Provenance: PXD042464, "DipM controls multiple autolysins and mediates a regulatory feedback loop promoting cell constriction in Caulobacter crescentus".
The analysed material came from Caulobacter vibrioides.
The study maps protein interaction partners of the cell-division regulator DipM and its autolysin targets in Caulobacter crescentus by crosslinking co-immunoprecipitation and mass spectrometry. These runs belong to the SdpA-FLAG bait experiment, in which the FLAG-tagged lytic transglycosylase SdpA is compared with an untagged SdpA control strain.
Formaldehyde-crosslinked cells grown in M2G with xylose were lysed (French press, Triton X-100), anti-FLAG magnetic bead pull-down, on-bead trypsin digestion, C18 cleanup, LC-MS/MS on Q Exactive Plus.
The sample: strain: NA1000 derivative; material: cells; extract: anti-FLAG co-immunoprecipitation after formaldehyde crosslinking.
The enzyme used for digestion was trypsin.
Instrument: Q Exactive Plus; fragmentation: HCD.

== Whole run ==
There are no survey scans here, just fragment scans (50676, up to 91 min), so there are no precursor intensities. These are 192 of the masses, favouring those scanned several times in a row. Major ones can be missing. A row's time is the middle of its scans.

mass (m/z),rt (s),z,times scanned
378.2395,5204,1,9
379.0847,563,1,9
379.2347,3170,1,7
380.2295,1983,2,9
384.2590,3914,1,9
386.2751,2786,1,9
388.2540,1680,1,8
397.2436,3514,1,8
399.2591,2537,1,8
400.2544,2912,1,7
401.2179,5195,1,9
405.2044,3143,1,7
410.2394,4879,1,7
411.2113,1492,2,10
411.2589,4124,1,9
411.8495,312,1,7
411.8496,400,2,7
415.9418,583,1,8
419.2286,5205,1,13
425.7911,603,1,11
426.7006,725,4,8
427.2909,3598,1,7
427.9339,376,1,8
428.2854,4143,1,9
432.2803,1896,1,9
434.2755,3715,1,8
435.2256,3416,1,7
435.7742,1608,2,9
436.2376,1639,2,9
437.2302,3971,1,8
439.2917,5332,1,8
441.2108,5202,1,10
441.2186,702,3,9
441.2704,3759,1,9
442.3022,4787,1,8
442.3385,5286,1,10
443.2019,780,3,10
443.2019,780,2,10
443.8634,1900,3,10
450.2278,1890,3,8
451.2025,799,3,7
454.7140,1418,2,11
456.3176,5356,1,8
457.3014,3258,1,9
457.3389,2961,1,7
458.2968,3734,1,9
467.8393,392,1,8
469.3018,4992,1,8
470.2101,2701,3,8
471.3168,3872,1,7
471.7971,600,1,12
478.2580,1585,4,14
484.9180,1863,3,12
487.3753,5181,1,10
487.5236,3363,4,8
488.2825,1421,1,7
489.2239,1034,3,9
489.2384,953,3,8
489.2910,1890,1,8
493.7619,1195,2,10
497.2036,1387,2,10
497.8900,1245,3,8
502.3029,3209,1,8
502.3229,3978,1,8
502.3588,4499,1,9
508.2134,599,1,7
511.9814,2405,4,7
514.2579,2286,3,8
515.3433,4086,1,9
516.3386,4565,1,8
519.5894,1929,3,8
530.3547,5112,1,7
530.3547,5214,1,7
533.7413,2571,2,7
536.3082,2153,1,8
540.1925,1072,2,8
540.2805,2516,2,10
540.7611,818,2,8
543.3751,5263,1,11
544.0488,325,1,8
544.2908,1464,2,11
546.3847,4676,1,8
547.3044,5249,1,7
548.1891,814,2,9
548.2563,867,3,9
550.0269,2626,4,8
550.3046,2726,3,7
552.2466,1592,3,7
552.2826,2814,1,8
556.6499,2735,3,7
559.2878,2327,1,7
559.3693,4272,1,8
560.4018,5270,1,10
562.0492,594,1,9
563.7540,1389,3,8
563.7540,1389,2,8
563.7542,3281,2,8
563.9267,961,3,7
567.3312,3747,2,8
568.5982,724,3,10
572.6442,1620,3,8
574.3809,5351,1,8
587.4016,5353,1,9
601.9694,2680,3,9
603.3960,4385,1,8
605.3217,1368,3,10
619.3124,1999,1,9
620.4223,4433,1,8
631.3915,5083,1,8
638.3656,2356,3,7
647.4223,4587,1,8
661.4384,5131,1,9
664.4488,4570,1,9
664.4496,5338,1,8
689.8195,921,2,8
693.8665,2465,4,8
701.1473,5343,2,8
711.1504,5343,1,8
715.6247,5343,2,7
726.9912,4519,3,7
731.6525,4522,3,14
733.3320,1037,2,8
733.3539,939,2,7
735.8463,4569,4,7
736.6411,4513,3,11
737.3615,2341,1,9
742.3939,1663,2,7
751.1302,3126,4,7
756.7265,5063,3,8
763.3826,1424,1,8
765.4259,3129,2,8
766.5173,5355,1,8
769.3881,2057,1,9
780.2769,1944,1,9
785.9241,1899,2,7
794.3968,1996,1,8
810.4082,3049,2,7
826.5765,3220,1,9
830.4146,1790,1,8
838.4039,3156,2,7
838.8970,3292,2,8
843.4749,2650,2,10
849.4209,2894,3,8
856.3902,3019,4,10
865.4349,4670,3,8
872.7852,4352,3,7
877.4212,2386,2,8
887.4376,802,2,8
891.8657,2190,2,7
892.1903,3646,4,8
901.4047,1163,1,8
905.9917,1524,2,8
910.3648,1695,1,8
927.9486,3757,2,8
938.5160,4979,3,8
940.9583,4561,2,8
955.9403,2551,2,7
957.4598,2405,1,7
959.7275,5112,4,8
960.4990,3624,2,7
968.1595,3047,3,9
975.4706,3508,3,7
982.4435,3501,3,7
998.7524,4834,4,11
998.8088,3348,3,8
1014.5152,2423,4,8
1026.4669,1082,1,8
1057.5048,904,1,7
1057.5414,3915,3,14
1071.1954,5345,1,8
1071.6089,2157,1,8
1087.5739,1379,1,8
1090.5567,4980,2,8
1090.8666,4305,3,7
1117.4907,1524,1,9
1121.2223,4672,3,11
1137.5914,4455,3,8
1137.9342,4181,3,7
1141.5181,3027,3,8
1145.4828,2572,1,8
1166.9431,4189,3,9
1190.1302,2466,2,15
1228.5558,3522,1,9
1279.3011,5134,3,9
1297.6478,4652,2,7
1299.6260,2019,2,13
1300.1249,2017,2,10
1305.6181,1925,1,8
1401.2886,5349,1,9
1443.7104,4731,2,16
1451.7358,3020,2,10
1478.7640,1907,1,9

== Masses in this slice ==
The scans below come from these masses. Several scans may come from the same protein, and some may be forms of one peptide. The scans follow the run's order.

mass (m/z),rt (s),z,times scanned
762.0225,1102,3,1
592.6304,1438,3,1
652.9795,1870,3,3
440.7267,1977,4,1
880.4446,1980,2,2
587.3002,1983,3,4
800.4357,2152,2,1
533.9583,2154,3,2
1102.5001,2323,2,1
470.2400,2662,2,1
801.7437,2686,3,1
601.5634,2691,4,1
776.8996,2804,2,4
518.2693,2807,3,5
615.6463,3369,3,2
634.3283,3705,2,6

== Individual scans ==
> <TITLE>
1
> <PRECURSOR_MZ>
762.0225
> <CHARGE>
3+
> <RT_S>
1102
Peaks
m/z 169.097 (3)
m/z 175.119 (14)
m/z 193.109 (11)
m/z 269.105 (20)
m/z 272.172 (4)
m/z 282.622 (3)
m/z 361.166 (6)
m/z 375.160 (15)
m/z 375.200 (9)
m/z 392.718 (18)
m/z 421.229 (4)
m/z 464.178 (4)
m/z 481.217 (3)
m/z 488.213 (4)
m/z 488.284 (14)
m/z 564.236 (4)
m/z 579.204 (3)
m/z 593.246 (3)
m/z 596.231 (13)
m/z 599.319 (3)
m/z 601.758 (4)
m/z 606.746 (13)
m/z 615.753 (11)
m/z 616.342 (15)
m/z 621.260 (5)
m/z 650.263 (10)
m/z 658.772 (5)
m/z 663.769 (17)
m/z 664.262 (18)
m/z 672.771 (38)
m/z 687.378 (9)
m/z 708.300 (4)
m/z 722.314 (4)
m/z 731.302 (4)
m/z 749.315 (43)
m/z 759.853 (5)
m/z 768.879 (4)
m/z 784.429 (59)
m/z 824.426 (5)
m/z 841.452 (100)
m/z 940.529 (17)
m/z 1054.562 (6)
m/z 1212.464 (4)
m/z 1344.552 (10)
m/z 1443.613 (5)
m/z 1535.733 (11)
Ions assigned: 175.119 y1; 375.200 y3; 488.284 y4; 616.342 y5; 687.378 y6; 784.429 y7; 392.718 y7^2; 841.452 y8; 421.229 y8^2; 940.529 y9; 1054.562 y10; 1535.733 y15; 269.105 b2; 564.236 b5; 282.622 b5^2; 621.260 b6; 749.315 b7; 375.160 b7^2; 488.213 b9^2; 615.753 b12^2; 1344.552 b13; 672.771 b13^2; 1443.613 b14; 722.314 b14^2; 599.319 y5-17; 824.426 y8-17; 759.853 y15-17^2; 731.302 b7-18; 1212.464 b12-18; 606.746 b12-18^2; 663.769 b13-18^2; 664.262 b13-17^2; 169.097 internal PA; 596.231 internal PEN(-nh3)GTN
Best hit: HMTGHGQPEN(-nh3)GTNVGPAQIAER
Confidence in the match: 0.70
Also possible: none close
Source protein: beta-glucosidase (CCNA_03149, A0A0H3CBJ4), if the peptide is right

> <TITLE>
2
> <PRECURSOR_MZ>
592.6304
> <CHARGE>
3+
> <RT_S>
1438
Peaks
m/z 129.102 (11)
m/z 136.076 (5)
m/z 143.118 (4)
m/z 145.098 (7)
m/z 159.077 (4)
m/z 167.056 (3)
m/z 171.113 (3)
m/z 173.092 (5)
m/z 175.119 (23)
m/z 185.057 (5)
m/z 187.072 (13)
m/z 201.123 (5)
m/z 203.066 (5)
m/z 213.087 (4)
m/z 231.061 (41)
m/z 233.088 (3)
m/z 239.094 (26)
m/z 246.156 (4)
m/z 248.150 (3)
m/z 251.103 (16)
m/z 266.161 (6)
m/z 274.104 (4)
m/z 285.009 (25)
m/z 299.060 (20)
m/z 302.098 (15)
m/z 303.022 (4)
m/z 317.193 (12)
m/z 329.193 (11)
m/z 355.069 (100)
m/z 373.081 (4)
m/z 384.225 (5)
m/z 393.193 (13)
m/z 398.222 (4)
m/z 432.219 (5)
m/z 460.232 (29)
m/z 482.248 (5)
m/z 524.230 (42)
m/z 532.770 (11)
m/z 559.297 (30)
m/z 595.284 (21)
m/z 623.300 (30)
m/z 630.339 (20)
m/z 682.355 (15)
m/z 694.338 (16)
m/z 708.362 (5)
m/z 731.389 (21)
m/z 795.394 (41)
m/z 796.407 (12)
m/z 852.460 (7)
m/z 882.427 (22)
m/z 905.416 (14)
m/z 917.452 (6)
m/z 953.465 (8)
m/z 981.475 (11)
Ions assigned: 175.119 y1; 393.193 y3; 524.230 y4; 623.300 y5; 694.338 y6; 795.394 y7; 266.161 b2; 682.355 b6; 398.222 b7^2; 852.460 b8; 329.193 y3-64; 460.232 y4-64; 630.339 y6-64; 731.389 y7-64; 917.452 y9-64; 248.150 b2-18; 482.248 b9-18^2; 532.770 b10-18^2
Best hit: HKLTSDLGETAVMAM(ox)R
Confidence in the match: 0.95
Also possible: none close
Source protein: beta-glucosidase (CCNA_03149, A0A0H3CBJ4)
Likely also present: DDASSLYDAAR [z=2] - 231.061 b2; 246.156 y2; 302.098 b3; 317.193 y3; 432.219 y4; 595.284 y5; 882.427 y8; 953.465 y9

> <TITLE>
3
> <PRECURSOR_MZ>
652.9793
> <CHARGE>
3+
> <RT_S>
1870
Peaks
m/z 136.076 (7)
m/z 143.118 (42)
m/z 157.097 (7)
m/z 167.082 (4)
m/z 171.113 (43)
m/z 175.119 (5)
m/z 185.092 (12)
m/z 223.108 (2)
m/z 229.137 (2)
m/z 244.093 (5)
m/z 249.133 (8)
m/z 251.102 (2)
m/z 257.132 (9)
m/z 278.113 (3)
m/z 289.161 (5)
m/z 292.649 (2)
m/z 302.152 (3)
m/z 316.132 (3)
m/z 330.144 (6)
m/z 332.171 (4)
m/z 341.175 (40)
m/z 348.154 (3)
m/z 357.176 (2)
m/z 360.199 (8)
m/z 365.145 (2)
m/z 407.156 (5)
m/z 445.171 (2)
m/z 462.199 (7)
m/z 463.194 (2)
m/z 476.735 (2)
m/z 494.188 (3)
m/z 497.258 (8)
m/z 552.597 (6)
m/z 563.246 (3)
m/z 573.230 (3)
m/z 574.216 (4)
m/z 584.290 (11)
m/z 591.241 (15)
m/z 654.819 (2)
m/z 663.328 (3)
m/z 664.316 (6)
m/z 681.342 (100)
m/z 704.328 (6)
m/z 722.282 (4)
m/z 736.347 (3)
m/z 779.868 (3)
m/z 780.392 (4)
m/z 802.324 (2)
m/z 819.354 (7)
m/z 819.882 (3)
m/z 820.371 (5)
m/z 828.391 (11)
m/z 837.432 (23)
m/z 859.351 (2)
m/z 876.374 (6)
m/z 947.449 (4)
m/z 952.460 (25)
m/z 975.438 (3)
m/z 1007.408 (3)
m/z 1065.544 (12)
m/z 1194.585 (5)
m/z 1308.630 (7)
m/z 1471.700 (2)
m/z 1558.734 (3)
Ions assigned: 175.119 y1; 289.161 y2; 360.199 y3; 497.258 y4; 249.133 y4^2; 584.290 y5; 292.649 y5^2; 681.342 y6; 341.175 y6^2; 837.432 y8; 952.460 y9; 476.735 y9^2; 1065.544 y10; 1194.585 y11; 1308.630 y12; 654.819 y12^2; 1471.700 y13; 736.347 y13^2; 1558.734 y14; 779.868 y14^2; 828.391 y15^2; 552.597 y15^3; 171.113 b2; 302.152 b3; 663.328 y6-18; 664.316 y6-17; 332.171 y6-18^2; 819.882 y15-17^2; 143.118 a2; 157.097 internal GV; 167.082 internal PS-18; 185.092 internal PS; 223.108 internal SY-28; 244.093 internal NE; 251.102 internal SY; 278.113 internal YN; 316.132 internal MPS; 330.144 internal PSY-18; 348.154 internal PSY; 357.176 internal NEI; 365.145 internal SYN; 407.156 internal YNE; 462.199 internal PSYN; 494.188 internal SYNE; 591.241 internal PSYNE; 704.328 internal PSYNEI; 136.076 Imm-Y
Best hit: AVMPSYNEIDGVPSHANR
Confidence in the match: 0.99
Also possible: none close
Source protein: beta-glucosidase (CCNA_03149, A0A0H3CBJ4)

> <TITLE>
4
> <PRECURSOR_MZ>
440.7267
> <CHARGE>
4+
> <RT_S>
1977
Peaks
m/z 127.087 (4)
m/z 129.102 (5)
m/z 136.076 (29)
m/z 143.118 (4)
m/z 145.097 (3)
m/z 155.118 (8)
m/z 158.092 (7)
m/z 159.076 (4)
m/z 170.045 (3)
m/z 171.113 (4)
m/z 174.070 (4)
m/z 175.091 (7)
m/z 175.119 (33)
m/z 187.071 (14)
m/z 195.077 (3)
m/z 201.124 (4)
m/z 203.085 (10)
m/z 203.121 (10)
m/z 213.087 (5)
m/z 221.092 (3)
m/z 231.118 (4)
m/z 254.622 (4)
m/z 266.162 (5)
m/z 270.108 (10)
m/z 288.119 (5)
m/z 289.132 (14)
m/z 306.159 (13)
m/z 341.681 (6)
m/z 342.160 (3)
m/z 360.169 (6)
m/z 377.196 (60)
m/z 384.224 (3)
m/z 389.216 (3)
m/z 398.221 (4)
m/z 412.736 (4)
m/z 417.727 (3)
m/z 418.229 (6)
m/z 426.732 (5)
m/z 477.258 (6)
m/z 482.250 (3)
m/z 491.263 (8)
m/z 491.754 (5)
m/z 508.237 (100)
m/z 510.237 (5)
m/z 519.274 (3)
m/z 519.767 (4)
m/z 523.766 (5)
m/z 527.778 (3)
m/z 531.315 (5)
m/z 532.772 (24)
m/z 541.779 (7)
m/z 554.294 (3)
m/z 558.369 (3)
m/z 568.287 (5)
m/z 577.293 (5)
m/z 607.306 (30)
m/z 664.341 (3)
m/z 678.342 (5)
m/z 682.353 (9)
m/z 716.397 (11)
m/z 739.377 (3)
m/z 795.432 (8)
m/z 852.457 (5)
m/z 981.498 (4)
Against scan 2, the neutral mass is about 15.99 Da lighter. The peaks in common include that scan's b2, b6, b7^2, b8 and y1. Shifted by that mass: scan 2's y3 to 377.196, y4 to 508.237, y5 to 607.306, y6 to 678.342.
Ions assigned: 175.119 y1; 306.159 y2; 377.196 y3; 508.237 y4; 254.622 y4^2; 607.306 y5; 678.342 y6; 266.162 b2; 127.087 b3^3; 682.353 b6; 341.681 b6^2; 795.432 b7; 398.221 b7^2; 852.457 b8; 426.732 b8^2; 981.498 b9; 541.779 b10^2; 577.293 b11^2; 158.092 y1-17; 289.132 y2-17; 360.169 y3-17; 664.341 b6-18; 389.216 b7-18^2; 417.727 b8-18^2; 482.250 b9-18^2; 532.772 b10-18^2; 568.287 b11-18^2; 143.118 internal LG-28; 159.076 internal GE-28; 171.113 internal LG; 175.091 internal MA-28; 187.071 internal GE; 203.085 internal MA; 203.121 internal VM-28; 231.118 internal VM; 270.108 internal GET-18; 288.119 internal GET
Best hit: HKLTSDLGETAVMAMR
Confidence in the match: 0.99
Also possible: none close
Source protein: beta-glucosidase (CCNA_03149, A0A0H3CBJ4)

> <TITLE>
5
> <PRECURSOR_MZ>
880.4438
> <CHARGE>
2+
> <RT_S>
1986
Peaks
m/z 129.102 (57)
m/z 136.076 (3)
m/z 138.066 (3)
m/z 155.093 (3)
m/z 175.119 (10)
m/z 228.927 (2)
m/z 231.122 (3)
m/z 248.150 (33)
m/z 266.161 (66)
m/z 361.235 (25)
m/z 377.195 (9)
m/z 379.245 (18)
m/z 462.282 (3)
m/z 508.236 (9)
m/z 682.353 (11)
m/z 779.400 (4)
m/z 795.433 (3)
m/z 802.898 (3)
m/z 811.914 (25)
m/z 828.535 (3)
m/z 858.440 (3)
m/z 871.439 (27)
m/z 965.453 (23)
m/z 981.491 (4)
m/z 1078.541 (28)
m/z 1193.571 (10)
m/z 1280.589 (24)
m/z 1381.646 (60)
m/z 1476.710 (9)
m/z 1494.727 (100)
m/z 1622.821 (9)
Same neutral mass as scan 4, in a different charge state and at about the same time. Shared peaks include that scan's b2, b6, b7, b9, y1, y3 and y4.
Ions assigned: 175.119 y1; 377.195 y3; 508.236 y4; 965.453 y9; 1078.541 y10; 1193.571 y11; 1280.589 y12; 1381.646 y13; 1494.727 y14; 1622.821 y15; 811.914 y15^2; 266.161 b2; 379.245 b3; 682.353 b6; 795.433 b7; 981.491 b9; 1476.710 y14-18; 248.150 b2-18; 361.235 b3-18; 462.282 b4-18; 871.439 precursor-18^2
Best hit: HKLTSDLGETAVMAMR
Confidence in the match: 0.99
Also possible: none close
Source protein: beta-glucosidase (CCNA_03149, A0A0H3CBJ4)

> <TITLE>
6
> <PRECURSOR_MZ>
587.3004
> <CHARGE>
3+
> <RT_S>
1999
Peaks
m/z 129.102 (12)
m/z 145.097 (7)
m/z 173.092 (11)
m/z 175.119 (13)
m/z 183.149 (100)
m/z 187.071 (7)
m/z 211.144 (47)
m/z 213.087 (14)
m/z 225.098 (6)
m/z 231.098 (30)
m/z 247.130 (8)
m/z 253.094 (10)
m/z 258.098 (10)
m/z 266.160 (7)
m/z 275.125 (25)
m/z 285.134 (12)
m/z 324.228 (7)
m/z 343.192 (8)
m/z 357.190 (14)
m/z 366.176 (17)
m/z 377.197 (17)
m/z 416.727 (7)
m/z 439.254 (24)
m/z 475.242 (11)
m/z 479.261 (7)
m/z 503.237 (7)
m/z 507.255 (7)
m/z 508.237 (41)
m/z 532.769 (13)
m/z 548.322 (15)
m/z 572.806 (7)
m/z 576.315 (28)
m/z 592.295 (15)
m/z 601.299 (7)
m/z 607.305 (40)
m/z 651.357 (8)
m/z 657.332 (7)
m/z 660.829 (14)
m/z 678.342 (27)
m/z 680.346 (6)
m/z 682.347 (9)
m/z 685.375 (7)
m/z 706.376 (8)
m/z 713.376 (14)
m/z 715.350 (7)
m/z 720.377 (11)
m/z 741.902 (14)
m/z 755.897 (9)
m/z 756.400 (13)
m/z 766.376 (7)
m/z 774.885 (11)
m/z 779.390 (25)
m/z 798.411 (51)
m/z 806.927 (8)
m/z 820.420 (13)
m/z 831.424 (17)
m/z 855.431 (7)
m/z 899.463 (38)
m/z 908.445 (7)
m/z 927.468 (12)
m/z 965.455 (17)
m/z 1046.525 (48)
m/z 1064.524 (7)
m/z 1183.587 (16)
The same neutral mass as scan 4, in a different charge state and at about the same time. Recurring here: that scan's b2, b6, y1, y3, y4, y5 and y6.
Ions assigned: 175.119 y1; 377.197 y3; 508.237 y4; 607.305 y5; 678.342 y6; 779.390 y7; 965.455 y9; 266.160 b2; 682.347 b6; 532.769 b10-18^2
Best hit: HKLTSDLGETAVMAMR
Confidence in the match: 0.99
Also possible: none close
Source protein: beta-glucosidase (CCNA_03149, A0A0H3CBJ4)

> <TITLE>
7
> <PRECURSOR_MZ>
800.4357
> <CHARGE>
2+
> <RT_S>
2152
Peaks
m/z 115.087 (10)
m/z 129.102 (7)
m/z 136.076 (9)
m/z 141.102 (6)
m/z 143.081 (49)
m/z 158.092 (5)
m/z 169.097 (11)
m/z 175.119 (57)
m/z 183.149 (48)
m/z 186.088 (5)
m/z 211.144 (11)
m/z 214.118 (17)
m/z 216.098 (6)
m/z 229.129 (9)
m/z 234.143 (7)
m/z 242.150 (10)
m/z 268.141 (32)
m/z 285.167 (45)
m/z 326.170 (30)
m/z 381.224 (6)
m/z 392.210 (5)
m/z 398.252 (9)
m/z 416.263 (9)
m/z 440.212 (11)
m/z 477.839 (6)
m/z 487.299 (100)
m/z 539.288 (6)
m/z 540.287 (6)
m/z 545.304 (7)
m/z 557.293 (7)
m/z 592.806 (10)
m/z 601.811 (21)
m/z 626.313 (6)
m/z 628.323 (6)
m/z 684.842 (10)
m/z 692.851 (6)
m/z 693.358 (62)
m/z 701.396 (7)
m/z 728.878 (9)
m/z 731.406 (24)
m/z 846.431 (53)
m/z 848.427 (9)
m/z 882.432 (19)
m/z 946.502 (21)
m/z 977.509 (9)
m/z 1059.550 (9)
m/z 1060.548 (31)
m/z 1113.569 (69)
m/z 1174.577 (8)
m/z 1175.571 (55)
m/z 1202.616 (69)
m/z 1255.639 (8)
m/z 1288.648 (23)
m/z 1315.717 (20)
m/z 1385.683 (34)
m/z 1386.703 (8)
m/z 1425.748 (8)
Ions assigned: 175.119 y1; 416.263 y4; 487.299 y5; 701.396 y7; 977.509 y9; 1202.616 y11; 601.811 y11^2; 1315.717 y12; 285.167 b3; 398.252 b4; 1113.569 b10; 557.293 b10^2; 592.806 b11^2; 1255.639 b12; 628.323 b12^2; 1425.748 b14; 158.092 y1-17; 229.129 y2-17; 268.141 b3-17; 381.224 b4-17; 183.149 internal IP-28; 211.144 internal IP; 242.150 internal AAV
Best hit: AGRIPQFEVDAAVAR
Confidence in the match: 0.99
Also possible: none close
Source protein: beta-glucosidase (CCNA_03149, A0A0H3CBJ4)
Likely also present: AAAPLDNVDSVELQR [z=2] - 143.081 b2; 214.118 b3; 545.304 y4; 731.406 y6; 846.431 y7; 1059.550 y9; 1174.577 y10

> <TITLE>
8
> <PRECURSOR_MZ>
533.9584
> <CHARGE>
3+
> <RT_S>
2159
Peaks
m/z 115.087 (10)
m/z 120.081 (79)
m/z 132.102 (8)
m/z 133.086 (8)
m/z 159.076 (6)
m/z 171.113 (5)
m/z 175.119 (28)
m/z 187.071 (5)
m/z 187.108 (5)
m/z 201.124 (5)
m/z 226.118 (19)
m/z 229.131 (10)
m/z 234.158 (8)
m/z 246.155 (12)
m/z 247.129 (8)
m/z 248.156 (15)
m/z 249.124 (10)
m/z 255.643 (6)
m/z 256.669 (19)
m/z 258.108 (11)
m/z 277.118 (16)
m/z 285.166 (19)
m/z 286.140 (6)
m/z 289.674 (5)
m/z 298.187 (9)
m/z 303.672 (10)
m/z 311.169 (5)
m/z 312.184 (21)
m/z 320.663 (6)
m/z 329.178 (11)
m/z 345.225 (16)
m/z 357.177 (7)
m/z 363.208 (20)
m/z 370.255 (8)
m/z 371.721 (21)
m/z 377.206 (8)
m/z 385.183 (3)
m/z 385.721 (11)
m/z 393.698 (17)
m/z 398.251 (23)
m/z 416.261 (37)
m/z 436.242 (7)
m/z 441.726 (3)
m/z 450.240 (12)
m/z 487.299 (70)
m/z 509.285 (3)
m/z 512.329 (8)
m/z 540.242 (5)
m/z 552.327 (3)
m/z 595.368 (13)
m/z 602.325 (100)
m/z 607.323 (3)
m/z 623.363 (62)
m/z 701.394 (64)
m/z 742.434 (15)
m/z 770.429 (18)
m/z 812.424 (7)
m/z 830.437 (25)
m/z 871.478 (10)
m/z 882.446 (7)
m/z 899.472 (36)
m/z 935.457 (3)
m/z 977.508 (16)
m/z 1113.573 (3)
The same neutral mass as scan 7, at another charge and at about the same time. Recurring here: scan 7's b3, b4, b10, y1, y4, y5, y7 and y9.
Ions assigned: 175.119 y1; 246.155 y2; 345.225 y3; 416.261 y4; 487.299 y5; 602.325 y6; 701.394 y7; 830.437 y8; 977.508 y9; 285.166 b3; 398.251 b4; 248.156 b5^2; 623.363 b6; 312.184 b6^2; 770.429 b7; 385.721 b7^2; 899.472 b8; 450.240 b8^2; 1113.573 b10; 229.131 y2-17; 812.424 y8-18; 303.672 b6-17^2; 377.206 b7-17^2; 882.446 b8-17; 441.726 b8-17^2; 370.255 a4; 595.368 a6; 742.434 a7; 871.478 a8; 159.076 internal DA-28; 171.113 internal AV; 187.071 internal DA; 226.118 internal PQ; 249.124 internal FE-28; 258.108 internal DAA; 277.118 internal FE; 286.140 internal VDA; 357.177 internal VDAA; 120.081 Imm-F
Best hit: AGRIPQFEVDAAVAR
Confidence in the match: 0.99
Also possible: none close
Source protein: beta-glucosidase (CCNA_03149, A0A0H3CBJ4)

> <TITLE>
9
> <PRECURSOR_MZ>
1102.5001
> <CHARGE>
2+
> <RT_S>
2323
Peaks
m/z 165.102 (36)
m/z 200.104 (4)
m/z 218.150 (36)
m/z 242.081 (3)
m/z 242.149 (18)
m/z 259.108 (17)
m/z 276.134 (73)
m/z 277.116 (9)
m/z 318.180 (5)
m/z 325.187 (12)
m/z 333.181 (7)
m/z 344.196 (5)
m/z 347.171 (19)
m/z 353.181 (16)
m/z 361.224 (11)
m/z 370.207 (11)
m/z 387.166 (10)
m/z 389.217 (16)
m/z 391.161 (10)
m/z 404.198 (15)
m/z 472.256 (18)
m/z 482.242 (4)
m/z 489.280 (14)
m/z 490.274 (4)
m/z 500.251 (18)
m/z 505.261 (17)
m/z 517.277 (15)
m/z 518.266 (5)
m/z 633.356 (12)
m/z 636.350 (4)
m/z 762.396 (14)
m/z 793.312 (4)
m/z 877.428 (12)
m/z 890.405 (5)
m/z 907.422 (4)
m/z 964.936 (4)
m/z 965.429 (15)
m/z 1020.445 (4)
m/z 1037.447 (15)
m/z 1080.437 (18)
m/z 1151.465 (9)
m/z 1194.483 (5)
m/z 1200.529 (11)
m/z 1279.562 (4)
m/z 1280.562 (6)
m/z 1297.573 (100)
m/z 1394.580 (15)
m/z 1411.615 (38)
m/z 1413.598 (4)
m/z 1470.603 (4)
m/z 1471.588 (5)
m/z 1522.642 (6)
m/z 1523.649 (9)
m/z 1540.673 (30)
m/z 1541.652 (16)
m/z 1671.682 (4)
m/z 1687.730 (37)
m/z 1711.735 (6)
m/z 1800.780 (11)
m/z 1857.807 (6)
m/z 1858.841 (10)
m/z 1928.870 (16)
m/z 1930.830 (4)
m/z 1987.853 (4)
Ions assigned: 218.150 y2; 333.181 y3; 505.261 y5; 633.356 y6; 762.396 y7; 877.428 y8; 1037.447 y9; 1200.529 y10; 1297.573 y11; 1411.615 y12; 1540.673 y13; 1687.730 y14; 1857.807 y16; 1928.870 y17; 964.936 y17^2; 276.134 b2; 347.171 b3; 404.198 b4; 517.277 b5; 907.422 b8; 1800.780 b15; 1020.445 y9-17; 1279.562 y11-18; 1280.562 y11-17; 1394.580 y12-17; 1522.642 y13-18; 1523.649 y13-17; 259.108 b2-17; 387.166 b4-17; 500.251 b5-17; 890.405 b8-17; 489.280 a5; 200.104 internal QA; 242.149 internal AGL; 277.116 internal FE; 318.180 internal GLF; 370.207 internal QAGL; 389.217 internal AGLF; 391.161 internal FEN
Best hit: FQAGLFENPYC(cam)DEKTADAK
Confidence in the match: 0.99
Also possible: none close
Source protein: beta-glucosidase (CCNA_03149, A0A0H3CBJ4)

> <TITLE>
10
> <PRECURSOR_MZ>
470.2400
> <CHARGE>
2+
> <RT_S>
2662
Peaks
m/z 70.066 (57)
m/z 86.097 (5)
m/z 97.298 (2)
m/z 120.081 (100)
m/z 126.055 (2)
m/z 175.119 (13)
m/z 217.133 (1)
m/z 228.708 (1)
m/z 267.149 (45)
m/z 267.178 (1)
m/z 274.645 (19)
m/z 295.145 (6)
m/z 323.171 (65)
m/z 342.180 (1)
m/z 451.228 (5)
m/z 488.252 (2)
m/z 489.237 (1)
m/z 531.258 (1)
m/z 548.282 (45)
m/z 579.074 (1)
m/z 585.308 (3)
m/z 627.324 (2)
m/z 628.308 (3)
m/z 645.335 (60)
Ions assigned: 175.119 y1; 451.228 y3; 548.282 y4; 274.645 y4^2; 645.335 y5; 323.171 y5^2; 295.145 b2; 531.258 y4-17; 627.324 y5-18; 628.308 y5-17; 267.149 a2; 342.180 internal FPP; 70.066 Imm-P; 120.081 Imm-F
Best hit: FFPPFER
Confidence in the match: 0.95
Also possible: none close
Source protein: beta-glucosidase (CCNA_03149, A0A0H3CBJ4)

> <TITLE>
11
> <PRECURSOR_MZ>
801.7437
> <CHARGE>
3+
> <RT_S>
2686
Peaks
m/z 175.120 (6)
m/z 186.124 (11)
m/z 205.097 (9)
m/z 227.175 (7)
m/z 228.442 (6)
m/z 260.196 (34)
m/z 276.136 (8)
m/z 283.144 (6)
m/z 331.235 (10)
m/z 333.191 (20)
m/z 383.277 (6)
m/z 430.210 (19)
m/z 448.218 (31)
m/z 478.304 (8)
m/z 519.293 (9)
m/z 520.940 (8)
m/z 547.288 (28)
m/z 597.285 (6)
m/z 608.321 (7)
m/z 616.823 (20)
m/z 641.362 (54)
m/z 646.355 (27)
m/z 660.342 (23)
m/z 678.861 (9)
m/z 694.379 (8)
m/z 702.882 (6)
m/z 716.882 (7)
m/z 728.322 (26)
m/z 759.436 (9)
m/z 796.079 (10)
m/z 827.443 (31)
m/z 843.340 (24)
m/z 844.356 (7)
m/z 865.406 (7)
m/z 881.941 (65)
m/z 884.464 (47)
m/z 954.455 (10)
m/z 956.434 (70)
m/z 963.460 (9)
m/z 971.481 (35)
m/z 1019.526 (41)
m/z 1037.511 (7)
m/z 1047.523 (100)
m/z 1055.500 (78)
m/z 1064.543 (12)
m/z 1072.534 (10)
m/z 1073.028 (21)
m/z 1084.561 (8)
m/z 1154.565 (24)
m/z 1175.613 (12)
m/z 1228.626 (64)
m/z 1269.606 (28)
Ions assigned: 260.196 y2; 331.235 y3; 478.304 y4; 971.481 y8; 1084.561 y9; 1228.626 y11; 678.861 y12^2; 227.175 b2; 383.277 b3; 641.362 b5; 827.443 b6; 884.464 b7; 1047.523 b8; 1175.613 b9; 616.823 b10^2; 660.342 b11^2; 716.882 b12^2; 881.941 b15^2; 963.460 b16^2; 1072.534 b18^2; 954.455 y8-17; 1154.565 y10-17; 608.321 b10-17^2; 1019.526 a8; 796.079 precursor-17^3; 186.124 internal KG; 1073.028 b18^2 isotope
Best hit: ILREEWGYKGSIQSDYFAIK
Confidence in the match: 0.90
Also possible: none close
Source protein: beta-glucosidase (CCNA_03149, A0A0H3CBJ4)

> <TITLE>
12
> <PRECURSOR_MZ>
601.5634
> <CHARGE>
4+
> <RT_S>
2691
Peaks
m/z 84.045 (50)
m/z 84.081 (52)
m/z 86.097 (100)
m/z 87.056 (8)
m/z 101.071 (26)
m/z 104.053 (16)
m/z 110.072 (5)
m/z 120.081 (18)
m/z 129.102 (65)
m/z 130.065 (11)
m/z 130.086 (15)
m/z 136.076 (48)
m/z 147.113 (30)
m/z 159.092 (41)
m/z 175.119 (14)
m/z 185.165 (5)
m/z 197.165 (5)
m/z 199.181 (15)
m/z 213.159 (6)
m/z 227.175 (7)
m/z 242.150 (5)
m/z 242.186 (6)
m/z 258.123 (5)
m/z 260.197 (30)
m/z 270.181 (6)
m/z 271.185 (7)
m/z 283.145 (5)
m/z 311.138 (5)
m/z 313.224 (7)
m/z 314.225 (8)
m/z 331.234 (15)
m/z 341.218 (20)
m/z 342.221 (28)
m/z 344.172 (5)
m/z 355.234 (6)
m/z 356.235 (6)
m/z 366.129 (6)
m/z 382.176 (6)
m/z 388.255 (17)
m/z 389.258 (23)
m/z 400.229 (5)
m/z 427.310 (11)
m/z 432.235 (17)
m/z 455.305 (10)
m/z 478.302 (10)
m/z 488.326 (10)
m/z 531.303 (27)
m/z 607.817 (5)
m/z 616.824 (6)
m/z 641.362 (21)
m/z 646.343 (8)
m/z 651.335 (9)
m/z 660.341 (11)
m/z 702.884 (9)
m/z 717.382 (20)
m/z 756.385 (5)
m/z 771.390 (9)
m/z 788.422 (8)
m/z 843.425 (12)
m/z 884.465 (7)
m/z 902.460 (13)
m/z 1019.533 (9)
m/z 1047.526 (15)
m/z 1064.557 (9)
The same neutral mass as scan 11, in a different charge state and at about the same time. Shared peaks include that scan's b5, b7, b8, b10^2, b11^2, y2, y3 and y4.
Ions assigned: 147.113 y1; 260.197 y2; 331.234 y3; 478.302 y4; 843.425 y7; 227.175 b2; 641.362 b5; 884.465 b7; 1047.526 b8; 616.824 b10^2; 660.341 b11^2; 129.102 y1-18; 130.086 y1-17; 313.224 y3-18; 607.817 b10-18^2; 651.335 b11-18^2; 199.181 a2; 1019.533 a8; 242.150 internal IQ; 283.145 internal YF-28; 311.138 internal YF; 366.129 internal SDY; 382.176 internal YFA; 84.045 Imm-E-18; 84.081 Imm-K-17; 86.097 Imm-L/I; 101.071 Imm-Q; 120.081 Imm-F; 136.076 Imm-Y; 159.092 Imm-W
Best hit: ILREEWGYKGSIQSDYFAIK
Confidence in the match: 0.99
Also possible: none close
Source protein: beta-glucosidase (CCNA_03149, A0A0H3CBJ4)
Likely also present: KIVSDGNGMNAWVAWR [z=3] - 175.119 y1; 242.186 b2; 432.235 y3; 531.303 y4; 717.382 y5; 788.422 y6; 902.460 y7

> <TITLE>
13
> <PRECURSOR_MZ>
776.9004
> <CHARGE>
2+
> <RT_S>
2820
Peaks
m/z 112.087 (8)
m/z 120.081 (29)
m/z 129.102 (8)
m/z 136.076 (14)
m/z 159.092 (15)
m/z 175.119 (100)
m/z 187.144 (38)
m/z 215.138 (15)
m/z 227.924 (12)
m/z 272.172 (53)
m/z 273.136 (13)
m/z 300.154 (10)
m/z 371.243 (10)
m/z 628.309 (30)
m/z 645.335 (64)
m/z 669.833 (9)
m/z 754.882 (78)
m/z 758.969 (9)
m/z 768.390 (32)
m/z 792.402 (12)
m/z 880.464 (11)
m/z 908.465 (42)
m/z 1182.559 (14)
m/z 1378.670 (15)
Relative to scan 10, this peptide measures about 613.32 Da heavier. The peaks in common include that scan's y1 and y5. Shifted by that mass: scan 10's b2 to 908.465 (b7 here).
Ions assigned: 175.119 y1; 645.335 y5; 792.402 y6; 1182.559 y9; 669.833 y10^2; 215.138 b2; 371.243 b3; 908.465 b7; 1378.670 b11; 628.309 y5-17; 187.144 a2; 880.464 a7; 768.390 precursor-17^2; 112.087 Imm-R-17; 120.081 Imm-F
Best hit: TLRENFFPPFER
Confidence in the match: 0.90
Also possible: none close
Source protein: beta-glucosidase (CCNA_03149, A0A0H3CBJ4)

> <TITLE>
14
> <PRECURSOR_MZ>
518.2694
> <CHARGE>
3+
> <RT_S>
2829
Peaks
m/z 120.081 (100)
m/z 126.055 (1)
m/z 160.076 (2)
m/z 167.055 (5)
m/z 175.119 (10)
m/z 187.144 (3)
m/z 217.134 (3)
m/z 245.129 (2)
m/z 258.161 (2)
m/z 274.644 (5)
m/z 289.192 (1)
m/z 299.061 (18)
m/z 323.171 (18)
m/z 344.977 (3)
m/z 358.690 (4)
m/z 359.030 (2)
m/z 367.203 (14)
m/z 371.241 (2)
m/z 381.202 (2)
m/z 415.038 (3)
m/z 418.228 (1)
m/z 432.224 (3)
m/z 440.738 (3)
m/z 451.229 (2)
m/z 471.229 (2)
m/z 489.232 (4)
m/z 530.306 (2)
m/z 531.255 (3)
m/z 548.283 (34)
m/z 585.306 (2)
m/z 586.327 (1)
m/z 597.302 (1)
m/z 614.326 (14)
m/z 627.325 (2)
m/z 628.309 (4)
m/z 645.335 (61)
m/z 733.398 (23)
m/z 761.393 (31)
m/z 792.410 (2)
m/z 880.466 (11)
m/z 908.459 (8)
Same neutral mass as scan 13, in a different charge state and at about the same time. Shared peaks include that scan's b3, b7, y1, y5 and y6.
Ions assigned: 175.119 y1; 451.229 y3; 548.283 y4; 274.644 y4^2; 645.335 y5; 323.171 y5^2; 792.410 y6; 371.241 b3; 614.326 b5; 761.393 b6; 381.202 b6^2; 908.459 b7; 531.255 y4-17; 627.325 y5-18; 628.309 y5-17; 597.302 b5-17; 187.144 a2; 586.327 a5; 733.398 a6; 880.466 a7; 217.134 internal FP-28; 245.129 internal FP; 120.081 Imm-F
Best hit: TLRENFFPPFER
Confidence in the match: 0.99
Also possible: none close
Source protein: beta-glucosidase (CCNA_03149, A0A0H3CBJ4)

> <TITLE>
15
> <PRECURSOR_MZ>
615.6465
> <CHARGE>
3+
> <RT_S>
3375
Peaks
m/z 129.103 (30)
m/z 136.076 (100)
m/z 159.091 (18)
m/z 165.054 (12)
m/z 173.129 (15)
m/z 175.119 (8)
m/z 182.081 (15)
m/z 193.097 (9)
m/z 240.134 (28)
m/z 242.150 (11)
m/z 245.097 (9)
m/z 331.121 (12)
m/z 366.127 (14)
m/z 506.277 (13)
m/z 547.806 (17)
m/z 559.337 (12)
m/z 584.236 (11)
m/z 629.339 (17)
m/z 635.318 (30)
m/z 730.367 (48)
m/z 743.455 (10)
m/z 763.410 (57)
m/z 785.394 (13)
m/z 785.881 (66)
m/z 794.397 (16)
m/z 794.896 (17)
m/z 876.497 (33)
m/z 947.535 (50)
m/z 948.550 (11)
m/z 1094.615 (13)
Ions assigned: 175.119 y1; 506.277 y4; 635.318 y5; 763.410 y6; 876.497 y7; 947.535 y8; 547.806 y9^2; 629.339 y10^2; 730.367 y12^2; 794.397 y13^2; 785.394 y13-18^2; 785.881 y13-17^2; 240.134 b3-18; 242.150 internal IQ; 366.127 internal SDY; 136.076 Imm-Y; 794.896 y13^2 isotope
Best hit: GSIQSDYFAIKEMISR
Confidence in the match: 0.99
Also possible: none close
Source protein: beta-glucosidase (CCNA_03149, A0A0H3CBJ4)

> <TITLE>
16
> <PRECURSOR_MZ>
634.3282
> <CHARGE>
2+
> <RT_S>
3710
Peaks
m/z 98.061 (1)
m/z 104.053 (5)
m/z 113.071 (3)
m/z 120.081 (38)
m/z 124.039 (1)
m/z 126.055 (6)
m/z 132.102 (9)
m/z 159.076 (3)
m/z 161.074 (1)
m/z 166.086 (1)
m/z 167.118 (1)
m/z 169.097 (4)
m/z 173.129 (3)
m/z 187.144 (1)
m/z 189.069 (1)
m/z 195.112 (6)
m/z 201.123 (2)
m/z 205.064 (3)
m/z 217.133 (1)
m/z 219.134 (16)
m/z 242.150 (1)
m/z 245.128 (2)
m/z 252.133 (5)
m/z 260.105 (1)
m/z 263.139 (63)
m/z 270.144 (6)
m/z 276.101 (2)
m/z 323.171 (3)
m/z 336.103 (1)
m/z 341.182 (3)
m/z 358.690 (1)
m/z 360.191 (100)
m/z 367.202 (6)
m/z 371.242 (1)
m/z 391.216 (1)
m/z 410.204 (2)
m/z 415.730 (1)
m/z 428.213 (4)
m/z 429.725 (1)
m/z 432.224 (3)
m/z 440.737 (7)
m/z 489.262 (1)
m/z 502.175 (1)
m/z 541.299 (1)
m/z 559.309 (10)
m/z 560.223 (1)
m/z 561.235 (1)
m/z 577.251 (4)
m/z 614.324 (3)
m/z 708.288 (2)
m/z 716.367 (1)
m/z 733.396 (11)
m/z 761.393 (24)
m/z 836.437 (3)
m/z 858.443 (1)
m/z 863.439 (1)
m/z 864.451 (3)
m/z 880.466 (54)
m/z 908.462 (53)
Relative to scan 13, this peptide measures about 285.14 Da lighter. Recurring here: that scan's b3 and b7. Moved by the same mass: scan 13's y5 to 360.191 (y3 here).
Ions assigned: 166.086 y1; 263.139 y2; 360.191 y3; 371.242 b3; 614.324 b5; 761.393 b6; 908.462 b7; 245.128 y2-18; 187.144 a2; 733.396 a6; 880.466 a7; 167.118 internal PP-28; 195.112 internal PP; 120.081 Imm-F
Best hit: TLRENFFPPF
Confidence in the match: 0.99
Also possible: none close
Source protein: beta-glucosidase (CCNA_03149, A0A0H3CBJ4)

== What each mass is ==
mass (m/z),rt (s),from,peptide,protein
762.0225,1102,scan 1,HMTGHGQPEN(-nh3)GTNVGPAQIAER (uncertain),"beta-glucosidase (A0A0H3CBJ4), if the peptide is right"
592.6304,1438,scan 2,HKLTSDLGETAVMAM(ox)R,beta-glucosidase (A0A0H3CBJ4)
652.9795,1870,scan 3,AVMPSYNEIDGVPSHANR,beta-glucosidase (A0A0H3CBJ4)
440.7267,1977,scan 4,HKLTSDLGETAVMAMR,beta-glucosidase (A0A0H3CBJ4)
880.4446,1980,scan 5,HKLTSDLGETAVMAMR,beta-glucosidase (A0A0H3CBJ4)
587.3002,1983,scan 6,HKLTSDLGETAVMAMR,beta-glucosidase (A0A0H3CBJ4)
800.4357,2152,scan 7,AGRIPQFEVDAAVAR,beta-glucosidase (A0A0H3CBJ4)
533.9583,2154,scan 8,AGRIPQFEVDAAVAR,beta-glucosidase (A0A0H3CBJ4)
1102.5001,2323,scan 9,FQAGLFENPYC(cam)DEKTADAK,beta-glucosidase (A0A0H3CBJ4)
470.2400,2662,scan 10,FFPPFER,beta-glucosidase (A0A0H3CBJ4)
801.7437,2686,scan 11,ILREEWGYKGSIQSDYFAIK,beta-glucosidase (A0A0H3CBJ4)
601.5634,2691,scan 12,ILREEWGYKGSIQSDYFAIK,beta-glucosidase (A0A0H3CBJ4)
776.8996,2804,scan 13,TLRENFFPPFER,beta-glucosidase (A0A0H3CBJ4)
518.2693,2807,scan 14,TLRENFFPPFER,beta-glucosidase (A0A0H3CBJ4)
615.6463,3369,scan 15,GSIQSDYFAIKEMISR,beta-glucosidase (A0A0H3CBJ4)
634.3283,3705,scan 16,TLRENFFPPF,beta-glucosidase (A0A0H3CBJ4)

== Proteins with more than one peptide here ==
- Scans 2, 3, 4, 5, 6, 7, 8, 9, 10, 11, 12, 13, 14, 15 and 16: 9 peptides of beta-glucosidase (CCNA_03149, A0A0H3CBJ4). These scans cover residues 286-297, 306-323, 329-369, 391-405 and 411-429 of its 806 residues. Scan 1 may belong here too.